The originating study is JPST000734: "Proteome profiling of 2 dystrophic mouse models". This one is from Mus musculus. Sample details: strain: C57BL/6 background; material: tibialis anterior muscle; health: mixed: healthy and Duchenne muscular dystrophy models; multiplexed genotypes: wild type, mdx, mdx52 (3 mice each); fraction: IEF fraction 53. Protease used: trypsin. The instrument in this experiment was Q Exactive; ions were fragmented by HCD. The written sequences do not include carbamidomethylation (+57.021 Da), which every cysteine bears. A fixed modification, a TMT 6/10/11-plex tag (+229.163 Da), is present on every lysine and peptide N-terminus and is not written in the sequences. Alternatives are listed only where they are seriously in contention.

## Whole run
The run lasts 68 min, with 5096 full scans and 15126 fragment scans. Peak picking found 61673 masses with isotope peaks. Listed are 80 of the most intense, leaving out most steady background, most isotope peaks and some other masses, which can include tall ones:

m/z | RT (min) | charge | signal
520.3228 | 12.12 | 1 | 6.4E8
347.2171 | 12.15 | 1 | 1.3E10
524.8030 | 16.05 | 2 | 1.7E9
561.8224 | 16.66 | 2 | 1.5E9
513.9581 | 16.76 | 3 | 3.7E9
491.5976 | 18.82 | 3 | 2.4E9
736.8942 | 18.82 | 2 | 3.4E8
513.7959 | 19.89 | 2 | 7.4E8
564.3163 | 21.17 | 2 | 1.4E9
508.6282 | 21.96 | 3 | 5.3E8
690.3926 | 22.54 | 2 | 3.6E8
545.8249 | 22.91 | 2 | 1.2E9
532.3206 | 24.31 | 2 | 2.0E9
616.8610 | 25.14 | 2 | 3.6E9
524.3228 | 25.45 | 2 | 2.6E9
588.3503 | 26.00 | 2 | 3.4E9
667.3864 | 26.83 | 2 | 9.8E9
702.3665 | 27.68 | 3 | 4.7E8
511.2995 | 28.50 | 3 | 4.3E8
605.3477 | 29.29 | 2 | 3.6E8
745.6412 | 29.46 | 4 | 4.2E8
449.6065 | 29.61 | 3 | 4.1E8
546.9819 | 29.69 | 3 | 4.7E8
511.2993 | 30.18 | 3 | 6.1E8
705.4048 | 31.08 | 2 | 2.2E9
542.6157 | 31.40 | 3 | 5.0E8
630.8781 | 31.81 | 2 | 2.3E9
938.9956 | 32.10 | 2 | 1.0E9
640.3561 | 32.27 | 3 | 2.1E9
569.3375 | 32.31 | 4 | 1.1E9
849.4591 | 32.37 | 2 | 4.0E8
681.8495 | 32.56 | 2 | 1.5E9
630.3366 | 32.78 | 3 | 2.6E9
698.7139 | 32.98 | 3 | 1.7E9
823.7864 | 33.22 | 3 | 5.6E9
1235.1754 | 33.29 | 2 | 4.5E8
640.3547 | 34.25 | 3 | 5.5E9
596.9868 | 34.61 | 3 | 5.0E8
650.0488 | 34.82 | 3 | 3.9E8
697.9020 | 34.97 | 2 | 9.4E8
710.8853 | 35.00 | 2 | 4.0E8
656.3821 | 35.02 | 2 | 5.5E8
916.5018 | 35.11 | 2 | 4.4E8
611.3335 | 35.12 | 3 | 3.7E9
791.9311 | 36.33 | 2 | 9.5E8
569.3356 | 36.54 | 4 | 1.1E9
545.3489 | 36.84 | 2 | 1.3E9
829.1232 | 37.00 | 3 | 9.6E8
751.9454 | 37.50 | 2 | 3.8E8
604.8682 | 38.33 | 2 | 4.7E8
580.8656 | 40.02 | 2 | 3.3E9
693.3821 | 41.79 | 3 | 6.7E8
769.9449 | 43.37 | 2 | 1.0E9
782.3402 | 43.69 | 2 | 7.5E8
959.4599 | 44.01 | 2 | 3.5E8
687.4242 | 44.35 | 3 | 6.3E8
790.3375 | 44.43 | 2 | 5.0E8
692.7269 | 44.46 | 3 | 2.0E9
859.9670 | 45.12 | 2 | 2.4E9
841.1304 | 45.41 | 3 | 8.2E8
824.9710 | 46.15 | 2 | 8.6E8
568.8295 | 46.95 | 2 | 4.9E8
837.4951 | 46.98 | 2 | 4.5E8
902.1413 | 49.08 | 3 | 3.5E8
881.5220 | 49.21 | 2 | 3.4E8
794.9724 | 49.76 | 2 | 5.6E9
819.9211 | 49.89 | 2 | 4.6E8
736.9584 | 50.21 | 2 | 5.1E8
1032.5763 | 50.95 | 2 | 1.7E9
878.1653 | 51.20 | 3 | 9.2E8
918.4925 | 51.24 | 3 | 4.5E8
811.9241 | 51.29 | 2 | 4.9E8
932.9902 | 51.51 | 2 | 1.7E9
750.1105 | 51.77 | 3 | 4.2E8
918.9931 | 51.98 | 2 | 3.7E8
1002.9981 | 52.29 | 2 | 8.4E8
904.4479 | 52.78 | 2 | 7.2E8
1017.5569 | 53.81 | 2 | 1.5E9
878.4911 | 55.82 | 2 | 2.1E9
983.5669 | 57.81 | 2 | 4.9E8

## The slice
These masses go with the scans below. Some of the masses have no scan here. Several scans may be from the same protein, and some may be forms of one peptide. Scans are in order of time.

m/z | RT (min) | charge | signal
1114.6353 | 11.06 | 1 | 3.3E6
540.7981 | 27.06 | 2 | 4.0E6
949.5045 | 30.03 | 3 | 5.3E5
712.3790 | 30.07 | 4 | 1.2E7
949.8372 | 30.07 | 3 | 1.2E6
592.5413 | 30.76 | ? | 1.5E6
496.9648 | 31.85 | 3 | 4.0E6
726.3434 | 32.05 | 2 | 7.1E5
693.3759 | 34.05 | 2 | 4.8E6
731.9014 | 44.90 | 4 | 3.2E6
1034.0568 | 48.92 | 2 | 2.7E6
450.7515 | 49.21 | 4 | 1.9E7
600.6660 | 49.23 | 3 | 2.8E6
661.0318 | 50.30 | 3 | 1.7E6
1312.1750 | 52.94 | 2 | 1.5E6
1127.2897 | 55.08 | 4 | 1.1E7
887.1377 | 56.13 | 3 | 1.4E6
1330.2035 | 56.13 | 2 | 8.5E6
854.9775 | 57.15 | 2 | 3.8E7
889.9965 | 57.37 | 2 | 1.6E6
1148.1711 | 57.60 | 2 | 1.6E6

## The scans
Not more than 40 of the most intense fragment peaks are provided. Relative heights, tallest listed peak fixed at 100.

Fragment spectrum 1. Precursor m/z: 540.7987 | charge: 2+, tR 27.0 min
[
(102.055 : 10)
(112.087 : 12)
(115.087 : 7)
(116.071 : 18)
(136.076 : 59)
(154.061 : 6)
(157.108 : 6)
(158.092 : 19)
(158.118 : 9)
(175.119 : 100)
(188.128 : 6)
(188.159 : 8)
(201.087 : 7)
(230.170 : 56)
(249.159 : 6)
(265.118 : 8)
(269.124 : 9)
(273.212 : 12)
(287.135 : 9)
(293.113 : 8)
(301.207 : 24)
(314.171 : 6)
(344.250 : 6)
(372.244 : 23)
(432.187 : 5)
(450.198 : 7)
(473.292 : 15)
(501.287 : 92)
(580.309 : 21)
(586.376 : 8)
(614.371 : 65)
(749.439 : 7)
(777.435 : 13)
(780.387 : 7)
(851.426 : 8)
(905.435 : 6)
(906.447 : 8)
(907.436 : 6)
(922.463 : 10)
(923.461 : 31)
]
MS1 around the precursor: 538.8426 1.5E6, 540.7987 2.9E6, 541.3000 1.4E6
Candidate: AAELYER (0.98)
Source protein: cGMP-dependent 3',5'-cyclic phosphodiesterase (Pde2a, Q922S4)
Explained peaks:
* 102.055 = immonium E
* 112.087 = immonium R-NH3
* 136.076 = immonium Y
* 157.108 = y1-H2O
* 158.092 = y1-NH3
* 175.119 = y1
* 201.087 = AE internal
* 230.170 = whole tag
* 265.118 = YE-CO internal
* 273.212 = a1
* 287.135 = y2-NH3
* 293.113 = YE internal
* 301.207 = b1
* 314.171 = AEL internal
* 344.250 = a2
* 372.244 = b2
* 450.198 = y3-NH3
* 473.292 = a3
* 501.287 = b3
* 580.309 = y4
* 586.376 = a4
* 614.371 = b4
* 749.439 = a5
* 777.435 = b5
* 780.387 = y6

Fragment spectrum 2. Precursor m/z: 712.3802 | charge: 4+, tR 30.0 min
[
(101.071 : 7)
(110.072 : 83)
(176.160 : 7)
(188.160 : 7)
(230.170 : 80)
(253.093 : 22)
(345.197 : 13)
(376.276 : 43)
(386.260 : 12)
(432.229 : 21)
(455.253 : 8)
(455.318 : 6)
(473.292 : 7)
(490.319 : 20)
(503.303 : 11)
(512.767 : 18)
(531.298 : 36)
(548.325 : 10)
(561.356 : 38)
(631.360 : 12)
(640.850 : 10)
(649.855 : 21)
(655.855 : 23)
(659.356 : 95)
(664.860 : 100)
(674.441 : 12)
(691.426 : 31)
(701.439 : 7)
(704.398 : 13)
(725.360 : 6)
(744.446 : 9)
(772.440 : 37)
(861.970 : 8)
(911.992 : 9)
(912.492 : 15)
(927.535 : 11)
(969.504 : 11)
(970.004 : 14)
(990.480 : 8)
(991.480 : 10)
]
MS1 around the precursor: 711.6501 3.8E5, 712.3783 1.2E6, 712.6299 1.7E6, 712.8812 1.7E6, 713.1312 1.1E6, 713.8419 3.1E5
Candidate: DSVQIHDTTGKDCQEIANK (0.99)
Source protein: Fibrinogen gamma chain (Fgg, Q8VCM7)
Explained peaks:
* 101.071 = immonium Q
* 110.072 = immonium H
* 230.170 = whole tag
* 253.093 = HD internal
* 345.197 = b1
* 376.276 = y1
* 432.229 = b2
* 455.253 = b6(2+)
* 473.292 = y2-NH3
* 490.319 = y2
* 503.303 = a3
* 512.767 = b7(2+)
* 531.298 = b3
* 561.356 = y3
* 631.360 = a4
* 659.356 = b4
* 674.441 = y4
* 744.446 = a5
* 772.440 = b5
* 911.992 = y12(2+)
* 912.492 = y12(2+) M+1
* 969.504 = y13(2+)
* 970.004 = y13(2+) M+1

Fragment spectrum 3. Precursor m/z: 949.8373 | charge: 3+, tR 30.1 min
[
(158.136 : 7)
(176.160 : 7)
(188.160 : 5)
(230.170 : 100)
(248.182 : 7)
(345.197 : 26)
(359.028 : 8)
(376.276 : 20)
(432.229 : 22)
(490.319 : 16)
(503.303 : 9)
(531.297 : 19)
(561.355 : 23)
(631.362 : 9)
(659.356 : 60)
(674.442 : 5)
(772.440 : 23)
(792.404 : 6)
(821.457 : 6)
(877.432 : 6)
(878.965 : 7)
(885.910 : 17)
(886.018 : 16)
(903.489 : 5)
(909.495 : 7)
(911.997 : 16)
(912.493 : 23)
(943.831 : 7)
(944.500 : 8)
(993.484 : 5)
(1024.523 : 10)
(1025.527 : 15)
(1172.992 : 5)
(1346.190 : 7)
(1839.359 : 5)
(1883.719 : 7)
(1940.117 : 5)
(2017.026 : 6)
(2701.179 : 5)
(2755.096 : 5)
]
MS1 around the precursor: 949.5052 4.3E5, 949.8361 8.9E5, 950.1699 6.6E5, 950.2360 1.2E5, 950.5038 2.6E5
Candidate: DSVQIHDTTGKDCQEIANK via the M+1 peak (0.99)
Source protein: Fibrinogen gamma chain (Fgg, Q8VCM7)
Explained peaks:
* 230.170 = whole tag
* 345.197 = b1
* 376.276 = y1
* 432.229 = b2
* 490.319 = y2
* 503.303 = a3
* 531.297 = b3
* 561.355 = y3
* 631.362 = a4
* 659.356 = b4
* 674.442 = y4
* 772.440 = b5
* 909.495 = b6
* 911.997 = y12(2+)
* 912.493 = y12(2+) M+1
* 943.831 = precursor-NH3(3+)
* 1024.523 = b7
* 1025.527 = b7 M+1

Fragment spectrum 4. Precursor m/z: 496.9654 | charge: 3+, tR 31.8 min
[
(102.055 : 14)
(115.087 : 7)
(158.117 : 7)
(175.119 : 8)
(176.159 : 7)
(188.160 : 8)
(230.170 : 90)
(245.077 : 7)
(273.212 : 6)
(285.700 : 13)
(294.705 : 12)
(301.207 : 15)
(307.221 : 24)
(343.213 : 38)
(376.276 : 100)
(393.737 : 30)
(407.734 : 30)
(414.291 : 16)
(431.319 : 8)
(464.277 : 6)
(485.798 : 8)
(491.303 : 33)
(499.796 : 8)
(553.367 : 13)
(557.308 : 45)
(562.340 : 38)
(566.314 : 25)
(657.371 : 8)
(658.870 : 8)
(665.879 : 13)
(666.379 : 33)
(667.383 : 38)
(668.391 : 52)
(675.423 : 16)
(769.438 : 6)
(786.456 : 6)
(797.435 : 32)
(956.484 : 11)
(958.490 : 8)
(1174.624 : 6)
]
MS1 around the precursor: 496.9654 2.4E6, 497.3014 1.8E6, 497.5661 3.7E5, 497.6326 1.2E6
Candidate: ALRDELADK (0.99)
Source protein: Transport and Golgi organization protein 6 homolog (Tango6, Q8C3S2)
Explained peaks:
* 102.055 = immonium E
* 230.170 = whole tag
* 245.077 = DE internal
* 273.212 = a1
* 285.700 = b3(2+)
* 301.207 = b1
* 343.213 = b4(2+)
* 376.276 = y1
* 407.734 = b5(2+)
* 414.291 = b2
* 464.277 = b6(2+)
* 491.303 = y2
* 499.796 = b7(2+)
* 553.367 = b3-NH3
* 557.308 = b8(2+)
* 562.340 = y3
* 668.391 = b4-NH3
* 675.423 = y4
* 786.456 = y5-H2O
* 797.435 = b5-NH3

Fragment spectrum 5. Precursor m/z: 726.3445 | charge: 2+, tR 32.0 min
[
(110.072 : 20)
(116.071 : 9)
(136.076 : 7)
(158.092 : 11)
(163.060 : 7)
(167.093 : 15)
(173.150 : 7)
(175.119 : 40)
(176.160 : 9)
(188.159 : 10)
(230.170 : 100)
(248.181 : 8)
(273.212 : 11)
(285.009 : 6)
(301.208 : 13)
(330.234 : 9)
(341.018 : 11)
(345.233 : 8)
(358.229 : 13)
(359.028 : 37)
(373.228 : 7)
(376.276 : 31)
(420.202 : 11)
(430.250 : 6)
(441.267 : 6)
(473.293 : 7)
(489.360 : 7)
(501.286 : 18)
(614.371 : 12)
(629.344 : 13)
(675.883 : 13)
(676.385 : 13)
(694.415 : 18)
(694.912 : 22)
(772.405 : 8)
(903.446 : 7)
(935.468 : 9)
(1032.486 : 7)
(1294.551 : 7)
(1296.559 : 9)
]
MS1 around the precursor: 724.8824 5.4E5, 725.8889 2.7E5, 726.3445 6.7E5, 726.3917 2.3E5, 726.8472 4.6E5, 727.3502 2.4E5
Candidate: E[Methyl]GALCEENMR (0.90)
Source protein: Elongation factor 2 (Eef2, P58252)
Explained peaks:
* 158.092 = y1-NH3
* 175.119 = y1
* 230.170 = whole tag
* 345.233 = a1
* 373.228 = b1
* 420.202 = y3
* 430.250 = b2
* 473.293 = a3
* 501.286 = b3
* 614.371 = b4
* 903.446 = b6
* 1032.486 = b7

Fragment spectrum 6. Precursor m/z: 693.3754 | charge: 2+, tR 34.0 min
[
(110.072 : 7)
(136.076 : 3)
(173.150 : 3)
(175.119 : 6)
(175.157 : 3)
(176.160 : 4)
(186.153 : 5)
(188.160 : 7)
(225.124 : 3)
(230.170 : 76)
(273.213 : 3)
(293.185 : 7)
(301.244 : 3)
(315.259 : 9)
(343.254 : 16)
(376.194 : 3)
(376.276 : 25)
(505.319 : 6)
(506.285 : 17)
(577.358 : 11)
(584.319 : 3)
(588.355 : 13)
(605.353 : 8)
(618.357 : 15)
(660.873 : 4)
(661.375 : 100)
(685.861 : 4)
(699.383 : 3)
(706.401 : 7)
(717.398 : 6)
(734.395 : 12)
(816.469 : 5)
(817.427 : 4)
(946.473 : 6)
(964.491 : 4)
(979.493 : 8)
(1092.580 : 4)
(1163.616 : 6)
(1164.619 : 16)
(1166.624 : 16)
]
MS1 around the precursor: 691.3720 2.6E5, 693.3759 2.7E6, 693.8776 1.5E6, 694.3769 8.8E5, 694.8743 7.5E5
Candidate: LM[Dioxidation]VEM[Oxidation]EK (0.90)
Source protein: Creatine kinase M-type (Ckm, P07310)
Explained peaks:
* 230.170 = whole tag
* 315.259 = a1
* 343.254 = b1
* 376.276 = y1
* 505.319 = y2
* 506.285 = b2
* 577.358 = a3
* 588.355 = y3-CH4SO
* 605.353 = b3
* 661.375 = precursor-CH4SO(2+)
* 706.401 = a4
* 717.398 = y4-CH4SO
* 734.395 = b4
* 816.469 = y5-CH4SO
* 817.427 = b5-CH4SO
* 946.473 = b6-CH4SO
* 979.493 = y6-CH4SO

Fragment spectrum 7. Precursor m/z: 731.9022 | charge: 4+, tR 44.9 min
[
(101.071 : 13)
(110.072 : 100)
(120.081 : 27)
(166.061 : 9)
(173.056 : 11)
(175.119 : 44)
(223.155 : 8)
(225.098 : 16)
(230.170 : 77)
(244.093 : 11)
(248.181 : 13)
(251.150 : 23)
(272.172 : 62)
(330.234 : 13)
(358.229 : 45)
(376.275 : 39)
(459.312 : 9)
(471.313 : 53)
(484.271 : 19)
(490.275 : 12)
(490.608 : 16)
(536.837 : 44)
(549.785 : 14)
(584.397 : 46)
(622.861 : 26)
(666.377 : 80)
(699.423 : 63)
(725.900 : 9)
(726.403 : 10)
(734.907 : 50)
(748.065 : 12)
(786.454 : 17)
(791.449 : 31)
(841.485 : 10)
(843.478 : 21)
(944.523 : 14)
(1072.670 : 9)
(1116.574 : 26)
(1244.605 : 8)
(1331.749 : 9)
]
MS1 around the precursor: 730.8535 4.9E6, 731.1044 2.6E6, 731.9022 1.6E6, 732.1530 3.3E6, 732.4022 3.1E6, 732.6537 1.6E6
Candidate: QIIDSGTGDQVLHSGDEALLNKR (0.99)
Source protein: Uncharacterized protein C3orf38 homolog (Q3TTL0)
Explained peaks:
* 101.071 = immonium Q
* 110.072 = immonium H
* 173.056 = GD internal
* 175.119 = y1
* 223.155 = LH-CO internal
* 225.098 = HS internal
* 230.170 = whole tag
* 244.093 = DQ internal
* 251.150 = LH internal
* 330.234 = a1
* 358.229 = b1
* 471.313 = b2
* 490.275 = y11(3+)
* 490.608 = y11(3+) M+1
* 536.837 = y7(2+)
* 584.397 = b3
* 622.861 = y9(2+)
* 666.377 = y10(2+)
* 699.423 = b4
* 725.900 = y11-H2O(2+)
* 726.403 = y11-H2O(2+) M+1
* 734.907 = y11(2+)
* 786.454 = b5
* 791.449 = y12(2+)
* 843.478 = b6
* 944.523 = b7
* 1072.670 = y7
* 1116.574 = b9
* 1331.749 = y10

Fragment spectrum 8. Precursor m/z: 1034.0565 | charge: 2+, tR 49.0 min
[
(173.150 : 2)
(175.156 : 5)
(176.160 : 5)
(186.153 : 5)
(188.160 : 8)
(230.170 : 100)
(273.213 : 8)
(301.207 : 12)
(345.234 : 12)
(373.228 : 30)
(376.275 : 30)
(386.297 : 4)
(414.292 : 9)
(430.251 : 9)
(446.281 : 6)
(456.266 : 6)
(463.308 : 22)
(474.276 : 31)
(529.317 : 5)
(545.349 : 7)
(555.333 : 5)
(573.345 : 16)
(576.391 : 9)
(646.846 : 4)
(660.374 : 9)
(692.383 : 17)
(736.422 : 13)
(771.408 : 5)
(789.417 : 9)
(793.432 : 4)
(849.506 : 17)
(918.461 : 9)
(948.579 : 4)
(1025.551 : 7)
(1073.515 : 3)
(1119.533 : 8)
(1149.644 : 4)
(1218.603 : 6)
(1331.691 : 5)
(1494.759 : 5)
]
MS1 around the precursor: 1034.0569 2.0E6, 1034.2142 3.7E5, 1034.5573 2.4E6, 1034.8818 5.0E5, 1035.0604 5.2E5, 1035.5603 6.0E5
Candidate: E[Methyl]TVSEESNVLCLSK (0.90)
Source protein: Elongation factor 2 (Eef2, P58252)
Explained peaks:
* 230.170 = whole tag
* 345.234 = a1
* 373.228 = b1
* 376.275 = y1
* 446.281 = a2
* 456.266 = b2-H2O
* 463.308 = y2
* 474.276 = b2
* 545.349 = a3
* 555.333 = b3-H2O
* 573.345 = b3
* 576.391 = y3
* 660.374 = b4
* 736.422 = y4
* 771.408 = b5-H2O
* 789.417 = b5
* 849.506 = y5
* 918.461 = b6
* 948.579 = y6
* 1025.551 = precursor-NH3(2+)
* 1119.533 = b8
* 1149.644 = y8
* 1218.603 = b9
* 1331.691 = b10
* 1494.759 = y11

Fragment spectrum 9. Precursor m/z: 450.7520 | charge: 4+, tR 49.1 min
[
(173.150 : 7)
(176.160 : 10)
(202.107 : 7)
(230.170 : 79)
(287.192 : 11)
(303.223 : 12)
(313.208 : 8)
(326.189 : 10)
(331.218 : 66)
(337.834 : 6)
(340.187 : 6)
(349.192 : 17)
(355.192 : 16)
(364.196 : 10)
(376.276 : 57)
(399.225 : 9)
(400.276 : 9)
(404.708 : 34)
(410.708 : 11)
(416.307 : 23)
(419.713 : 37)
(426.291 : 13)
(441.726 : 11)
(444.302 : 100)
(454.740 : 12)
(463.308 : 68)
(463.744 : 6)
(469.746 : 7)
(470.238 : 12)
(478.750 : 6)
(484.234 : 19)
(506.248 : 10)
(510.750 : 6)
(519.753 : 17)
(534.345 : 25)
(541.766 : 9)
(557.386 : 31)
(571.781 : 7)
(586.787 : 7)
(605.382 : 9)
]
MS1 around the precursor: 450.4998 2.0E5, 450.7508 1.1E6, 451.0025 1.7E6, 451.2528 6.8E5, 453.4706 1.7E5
Candidate: TLLASEEAIAASK, carrying a calcium ion in place of two protons (+37.947 Da) at an undetermined site (0.90)
Source protein: Myomesin-1 (Myom1, Q62234)
Explained peaks:
* 230.170 = whole tag
* 303.223 = a1
* 331.218 = b1
* 376.276 = y1
* 416.307 = a2
* 426.291 = b2-H2O
* 444.302 = b2
* 463.308 = y2
* 469.746 = y7-H2O(2+)
* 470.238 = y7-NH3(2+)
* 478.750 = y7(2+)
* 534.345 = y3
* 557.386 = b3
* 586.787 = y9(2+)
* 605.382 = y4

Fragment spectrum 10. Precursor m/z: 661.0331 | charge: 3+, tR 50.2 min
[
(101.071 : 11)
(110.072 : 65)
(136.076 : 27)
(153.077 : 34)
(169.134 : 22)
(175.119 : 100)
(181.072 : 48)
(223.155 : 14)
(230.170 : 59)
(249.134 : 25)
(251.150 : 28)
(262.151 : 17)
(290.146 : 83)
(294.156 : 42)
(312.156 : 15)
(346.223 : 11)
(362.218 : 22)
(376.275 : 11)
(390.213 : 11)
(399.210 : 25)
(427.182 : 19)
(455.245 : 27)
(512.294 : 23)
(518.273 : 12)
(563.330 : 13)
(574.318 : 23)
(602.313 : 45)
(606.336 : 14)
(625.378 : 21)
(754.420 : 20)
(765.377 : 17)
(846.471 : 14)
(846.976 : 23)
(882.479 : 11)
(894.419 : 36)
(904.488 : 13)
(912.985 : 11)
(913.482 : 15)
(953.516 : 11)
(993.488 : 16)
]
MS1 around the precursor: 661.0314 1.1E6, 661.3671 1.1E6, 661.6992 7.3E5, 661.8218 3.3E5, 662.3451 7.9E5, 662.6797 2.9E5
Candidate: D[Dehydrated]AGFYEVILKDDR (0.85)
Source protein: Myomesin-1 (Myom1, Q62234)
Explained peaks:
* 136.076 = immonium Y
* 175.119 = y1
* 230.170 = whole tag
* 290.146 = y2
* 455.245 = b3
* 574.318 = a4
* 602.313 = b4
* 765.377 = b5
* 846.471 = b11(2+)
* 846.976 = b11(2+) M+1
* 894.419 = b6
* 993.488 = b7

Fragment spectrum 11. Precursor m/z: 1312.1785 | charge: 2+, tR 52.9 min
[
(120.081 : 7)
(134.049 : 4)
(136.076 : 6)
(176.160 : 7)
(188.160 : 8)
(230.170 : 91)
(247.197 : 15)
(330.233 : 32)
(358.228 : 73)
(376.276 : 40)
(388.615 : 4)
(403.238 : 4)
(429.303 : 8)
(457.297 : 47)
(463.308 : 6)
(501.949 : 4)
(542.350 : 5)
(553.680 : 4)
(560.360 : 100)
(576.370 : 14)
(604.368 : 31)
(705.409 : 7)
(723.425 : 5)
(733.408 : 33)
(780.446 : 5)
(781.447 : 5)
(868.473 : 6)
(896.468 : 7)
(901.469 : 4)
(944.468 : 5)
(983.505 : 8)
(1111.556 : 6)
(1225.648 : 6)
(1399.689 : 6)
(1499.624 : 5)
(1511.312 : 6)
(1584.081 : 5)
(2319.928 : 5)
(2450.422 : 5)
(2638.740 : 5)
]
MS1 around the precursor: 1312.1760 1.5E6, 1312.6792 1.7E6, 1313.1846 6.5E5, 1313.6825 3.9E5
Candidate: QVFEYSQISQFEQGYPSK (0.99)
Source protein: Myocilin (Myoc, O70624)
Explained peaks:
* 120.081 = immonium F
* 136.076 = immonium Y
* 230.170 = whole tag
* 330.233 = a1
* 358.228 = b1
* 376.276 = y1
* 429.303 = a2
* 457.297 = b2
* 463.308 = y2
* 542.350 = y3-H2O
* 560.360 = y3
* 576.370 = a3
* 604.368 = b3
* 705.409 = y4-H2O
* 723.425 = y4
* 733.408 = b4
* 780.446 = y5
* 868.473 = a5
* 896.468 = b5
* 983.505 = b6
* 1111.556 = b7

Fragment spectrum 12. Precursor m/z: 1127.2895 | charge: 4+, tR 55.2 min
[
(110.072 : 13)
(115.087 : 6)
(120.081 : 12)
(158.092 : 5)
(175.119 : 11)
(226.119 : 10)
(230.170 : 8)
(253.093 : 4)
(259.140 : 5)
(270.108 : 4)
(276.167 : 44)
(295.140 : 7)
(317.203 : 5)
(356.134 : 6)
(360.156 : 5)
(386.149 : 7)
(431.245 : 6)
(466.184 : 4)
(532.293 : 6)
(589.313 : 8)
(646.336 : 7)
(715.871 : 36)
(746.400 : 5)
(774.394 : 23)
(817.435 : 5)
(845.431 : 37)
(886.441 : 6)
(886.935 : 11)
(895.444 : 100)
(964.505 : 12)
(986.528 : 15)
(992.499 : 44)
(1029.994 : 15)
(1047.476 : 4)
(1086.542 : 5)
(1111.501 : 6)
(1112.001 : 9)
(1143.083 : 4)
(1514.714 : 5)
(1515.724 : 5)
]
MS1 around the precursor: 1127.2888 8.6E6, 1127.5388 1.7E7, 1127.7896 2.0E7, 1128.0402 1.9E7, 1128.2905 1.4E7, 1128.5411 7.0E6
Candidate: SNTGGQAFPQCVFDHW[Dioxidation]QILPGDPFDNSSRPSQVVAETR (0.35)
Source protein: Elongation factor 2 (Eef2, P58252), if the peptide is right
Explained peaks:
* 110.072 = immonium H
* 120.081 = immonium F
* 158.092 = y1-NH3
* 175.119 = y1
* 226.119 = PQ internal
* 230.170 = whole tag
* 253.093 = DH internal
* 259.140 = y2-NH3
* 270.108 = PGD internal
* 276.167 = y2
* 317.203 = b1
* 356.134 = HW[Dioxidation] internal
* 360.156 = DPF internal
* 386.149 = PQC internal
* 431.245 = b2
* 532.293 = b3
* 589.313 = b4
* 646.336 = b5
* 715.871 = y13(2+)
* 746.400 = a6
* 774.394 = b6
* 817.435 = a7
* 845.431 = b7
* 886.441 = y16-H2O(2+)
* 886.935 = y16-NH3(2+)
* 895.444 = y16(2+)
* 964.505 = a8
* 986.528 = y9
* 992.499 = b8
* 1029.994 = y19(2+)
* 1047.476 = b16(2+)
* 1086.542 = y20(2+)
* 1111.501 = b17(2+)
* 1112.001 = b17(2+) M+1
* 1143.083 = y21(2+)
* 1515.724 = y26(2+)

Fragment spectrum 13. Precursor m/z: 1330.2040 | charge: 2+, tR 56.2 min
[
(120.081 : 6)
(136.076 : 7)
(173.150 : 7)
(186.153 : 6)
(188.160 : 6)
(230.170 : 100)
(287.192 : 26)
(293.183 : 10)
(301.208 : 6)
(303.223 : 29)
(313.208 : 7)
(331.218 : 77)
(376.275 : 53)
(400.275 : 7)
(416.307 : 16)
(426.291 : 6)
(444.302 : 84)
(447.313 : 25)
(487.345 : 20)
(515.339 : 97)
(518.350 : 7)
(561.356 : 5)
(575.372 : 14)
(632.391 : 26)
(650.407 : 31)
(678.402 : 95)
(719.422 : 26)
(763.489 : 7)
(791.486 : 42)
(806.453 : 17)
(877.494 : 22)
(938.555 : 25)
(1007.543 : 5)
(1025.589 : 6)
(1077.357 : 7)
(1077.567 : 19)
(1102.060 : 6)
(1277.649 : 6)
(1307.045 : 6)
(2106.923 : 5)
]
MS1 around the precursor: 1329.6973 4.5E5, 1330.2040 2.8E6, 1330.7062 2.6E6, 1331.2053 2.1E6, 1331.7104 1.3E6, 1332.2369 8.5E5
Candidate: TLAYLFSGAQTAEAEASSGGAAK (0.99)
Source protein: Myosin-2 (Myh2, G3UW82)
Explained peaks:
* 120.081 = immonium F
* 136.076 = immonium Y
* 230.170 = whole tag
* 303.223 = a1
* 331.218 = b1
* 376.275 = y1
* 416.307 = a2
* 426.291 = b2-H2O
* 444.302 = b2
* 447.313 = y2
* 487.345 = a3
* 515.339 = b3
* 518.350 = y3
* 575.372 = y4
* 632.391 = y5
* 650.407 = a4
* 678.402 = b4
* 719.422 = y6
* 763.489 = a5
* 791.486 = b5
* 806.453 = y7
* 877.494 = y8
* 938.555 = b6
* 1025.589 = b7
* 1077.567 = y10
* 1277.649 = y12

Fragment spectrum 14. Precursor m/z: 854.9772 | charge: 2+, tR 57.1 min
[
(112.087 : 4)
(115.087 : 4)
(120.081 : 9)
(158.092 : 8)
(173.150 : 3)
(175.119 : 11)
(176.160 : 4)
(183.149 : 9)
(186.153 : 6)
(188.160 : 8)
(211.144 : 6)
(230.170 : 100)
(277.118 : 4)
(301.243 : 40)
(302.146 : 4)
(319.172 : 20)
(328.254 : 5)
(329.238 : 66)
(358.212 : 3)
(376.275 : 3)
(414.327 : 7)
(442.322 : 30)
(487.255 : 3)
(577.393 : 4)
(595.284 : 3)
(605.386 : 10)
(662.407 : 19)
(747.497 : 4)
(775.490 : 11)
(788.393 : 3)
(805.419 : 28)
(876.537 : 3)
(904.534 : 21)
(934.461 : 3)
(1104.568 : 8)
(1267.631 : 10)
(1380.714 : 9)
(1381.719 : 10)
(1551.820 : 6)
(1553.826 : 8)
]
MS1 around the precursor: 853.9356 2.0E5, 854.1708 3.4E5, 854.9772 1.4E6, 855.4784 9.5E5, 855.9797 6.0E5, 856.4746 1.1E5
Candidate: VIYGLEPIFESGR (0.99)
Source protein: Alpha-protein kinase 3 (Alpk3, Q924C5)
Explained peaks:
* 112.087 = immonium R-NH3
* 120.081 = immonium F
* 158.092 = y1-NH3
* 175.119 = y1
* 183.149 = PI-CO internal
* 211.144 = PI internal
* 230.170 = whole tag
* 277.118 = FE internal
* 301.243 = a1
* 302.146 = y3-NH3
* 319.172 = y3
* 329.238 = b1
* 358.212 = PIF internal
* 414.327 = a2
* 442.322 = b2
* 487.255 = EPIF internal
* 577.393 = a3
* 595.284 = y5
* 605.386 = b3
* 662.407 = b4
* 747.497 = a5
* 775.490 = b5
* 788.393 = y7-NH3
* 805.419 = y7
* 876.537 = a6
* 904.534 = b6
* 934.461 = y8
* 1104.568 = y10
* 1267.631 = y11
* 1380.714 = y12
* 1381.719 = y12 M+1

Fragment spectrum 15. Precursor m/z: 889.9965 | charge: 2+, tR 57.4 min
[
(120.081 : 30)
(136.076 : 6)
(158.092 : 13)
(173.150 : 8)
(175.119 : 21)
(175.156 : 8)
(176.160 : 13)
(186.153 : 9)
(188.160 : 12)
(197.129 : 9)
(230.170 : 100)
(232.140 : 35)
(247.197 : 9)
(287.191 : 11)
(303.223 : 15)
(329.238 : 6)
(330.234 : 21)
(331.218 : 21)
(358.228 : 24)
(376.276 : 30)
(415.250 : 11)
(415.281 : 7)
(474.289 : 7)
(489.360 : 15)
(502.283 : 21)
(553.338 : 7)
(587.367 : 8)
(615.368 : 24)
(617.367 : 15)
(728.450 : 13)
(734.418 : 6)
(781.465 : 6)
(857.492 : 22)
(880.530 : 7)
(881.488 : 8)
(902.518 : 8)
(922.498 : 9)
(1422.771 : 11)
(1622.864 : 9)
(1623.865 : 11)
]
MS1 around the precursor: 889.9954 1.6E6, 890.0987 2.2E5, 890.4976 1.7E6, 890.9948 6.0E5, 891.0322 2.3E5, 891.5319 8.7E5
Candidate: QGSLIEFSTILEGR (0.99)
Source protein: Wolframin (Wfs1, P56695)
Explained peaks:
* 120.081 = immonium F
* 158.092 = y1-NH3
* 175.119 = y1
* 230.170 = whole tag
* 232.140 = y2
* 330.234 = a1
* 358.228 = b1
* 415.250 = b2
* 474.289 = a3
* 502.283 = b3
* 615.368 = b4
* 728.450 = b5
* 857.492 = b6
* 881.488 = precursor-NH3(2+)
* 922.498 = y8

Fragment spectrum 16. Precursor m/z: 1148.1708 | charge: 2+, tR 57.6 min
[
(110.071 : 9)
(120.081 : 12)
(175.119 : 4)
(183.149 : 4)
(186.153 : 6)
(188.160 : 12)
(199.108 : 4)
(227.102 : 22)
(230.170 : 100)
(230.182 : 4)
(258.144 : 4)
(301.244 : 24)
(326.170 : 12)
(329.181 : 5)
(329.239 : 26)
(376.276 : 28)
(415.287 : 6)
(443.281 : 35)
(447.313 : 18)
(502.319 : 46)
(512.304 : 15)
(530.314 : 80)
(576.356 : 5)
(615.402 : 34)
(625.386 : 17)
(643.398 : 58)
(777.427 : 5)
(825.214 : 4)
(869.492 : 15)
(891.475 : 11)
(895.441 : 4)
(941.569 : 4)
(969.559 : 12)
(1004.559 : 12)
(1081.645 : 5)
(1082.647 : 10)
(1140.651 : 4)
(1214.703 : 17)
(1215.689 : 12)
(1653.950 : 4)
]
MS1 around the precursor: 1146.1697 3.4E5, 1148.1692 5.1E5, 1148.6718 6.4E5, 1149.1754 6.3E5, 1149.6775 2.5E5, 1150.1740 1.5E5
Candidate: VNSLPEVLPILNSNEAK (0.99)
Source protein: Integrin alpha-6 (Itga6, Q61739)
Explained peaks:
* 199.108 = PE-CO internal
* 227.102 = PE internal
* 230.170 = whole tag
* 301.244 = a1
* 326.170 = PEV internal
* 329.239 = b1
* 376.276 = y1
* 415.287 = a2
* 443.281 = b2
* 447.313 = y2
* 502.319 = a3
* 512.304 = b3-H2O
* 530.314 = b3
* 576.356 = y3
* 615.402 = a4
* 625.386 = b4-H2O
* 643.398 = b4
* 777.427 = y5
* 869.492 = b6
* 891.475 = y6
* 1004.559 = y7
* 1081.645 = b8
* 1214.703 = y9

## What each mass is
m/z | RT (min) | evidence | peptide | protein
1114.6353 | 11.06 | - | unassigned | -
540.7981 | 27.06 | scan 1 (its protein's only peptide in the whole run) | AAELYER | Pde2a (rests on one peptide)
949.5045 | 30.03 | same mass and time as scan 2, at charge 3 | DSVQIHDTTGKDCQEIANK | Fgg
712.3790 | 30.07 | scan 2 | DSVQIHDTTGKDCQEIANK | Fgg
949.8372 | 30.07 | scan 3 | DSVQIHDTTGKDCQEIANK via the M+1 peak | Fgg
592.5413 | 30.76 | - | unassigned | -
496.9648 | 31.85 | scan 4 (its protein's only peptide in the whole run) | ALRDELADK | Tango6 (rests on one peptide)
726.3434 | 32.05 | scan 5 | E[Methyl]GALCEENMR | Eef2
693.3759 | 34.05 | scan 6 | LM[Dioxidation]VEM[Oxidation]EK | Ckm
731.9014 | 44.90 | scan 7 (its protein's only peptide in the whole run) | QIIDSGTGDQVLHSGDEALLNKR | Uncharacterized protein C3orf38 homolog (Q3TTL0) (rests on one peptide)
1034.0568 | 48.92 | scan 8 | E[Methyl]TVSEESNVLCLSK | Eef2
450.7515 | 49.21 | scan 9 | TLLASEEAIAASK plus a calcium ion in place of two protons (+37.947 Da), site not determined | Myom1
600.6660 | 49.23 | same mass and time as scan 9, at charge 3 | TLLASEEAIAASK with a calcium ion in place of two protons (+37.947 Da); the site is not settled | Myom1
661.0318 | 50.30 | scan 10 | D[Dehydrated]AGFYEVILKDDR | Myom1
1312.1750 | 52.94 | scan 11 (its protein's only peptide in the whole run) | QVFEYSQISQFEQGYPSK | Myoc (rests on one peptide)
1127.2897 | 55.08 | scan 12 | SNTGGQAFPQCVFDHW[Dioxidation]QILPGDPFDNSSRPSQVVAETR (only a guess) | Eef2, if the peptide is right
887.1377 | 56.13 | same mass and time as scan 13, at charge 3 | TLAYLFSGAQTAEAEASSGGAAK | Myh2
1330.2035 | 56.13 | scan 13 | TLAYLFSGAQTAEAEASSGGAAK | Myh2
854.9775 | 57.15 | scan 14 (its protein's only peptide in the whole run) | VIYGLEPIFESGR | Alpk3 (rests on one peptide)
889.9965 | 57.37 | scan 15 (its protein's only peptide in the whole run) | QGSLIEFSTILEGR | Wfs1 (rests on one peptide)
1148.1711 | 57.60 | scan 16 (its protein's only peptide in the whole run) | VNSLPEVLPILNSNEAK | Itga6 (rests on one peptide)

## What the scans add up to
- Scans 5 and 8: 2 peptides of Elongation factor 2 (Eef2, P58252). These scans cover residues 581-594 and 689-698 of its 858 residues. Scan 12 may belong here too.
- Scans 9 and 10: 2 peptides of Myomesin-1 (Myom1, Q62234). These scans cover residues 181-193 and 1404-1416 of its 1667 residues.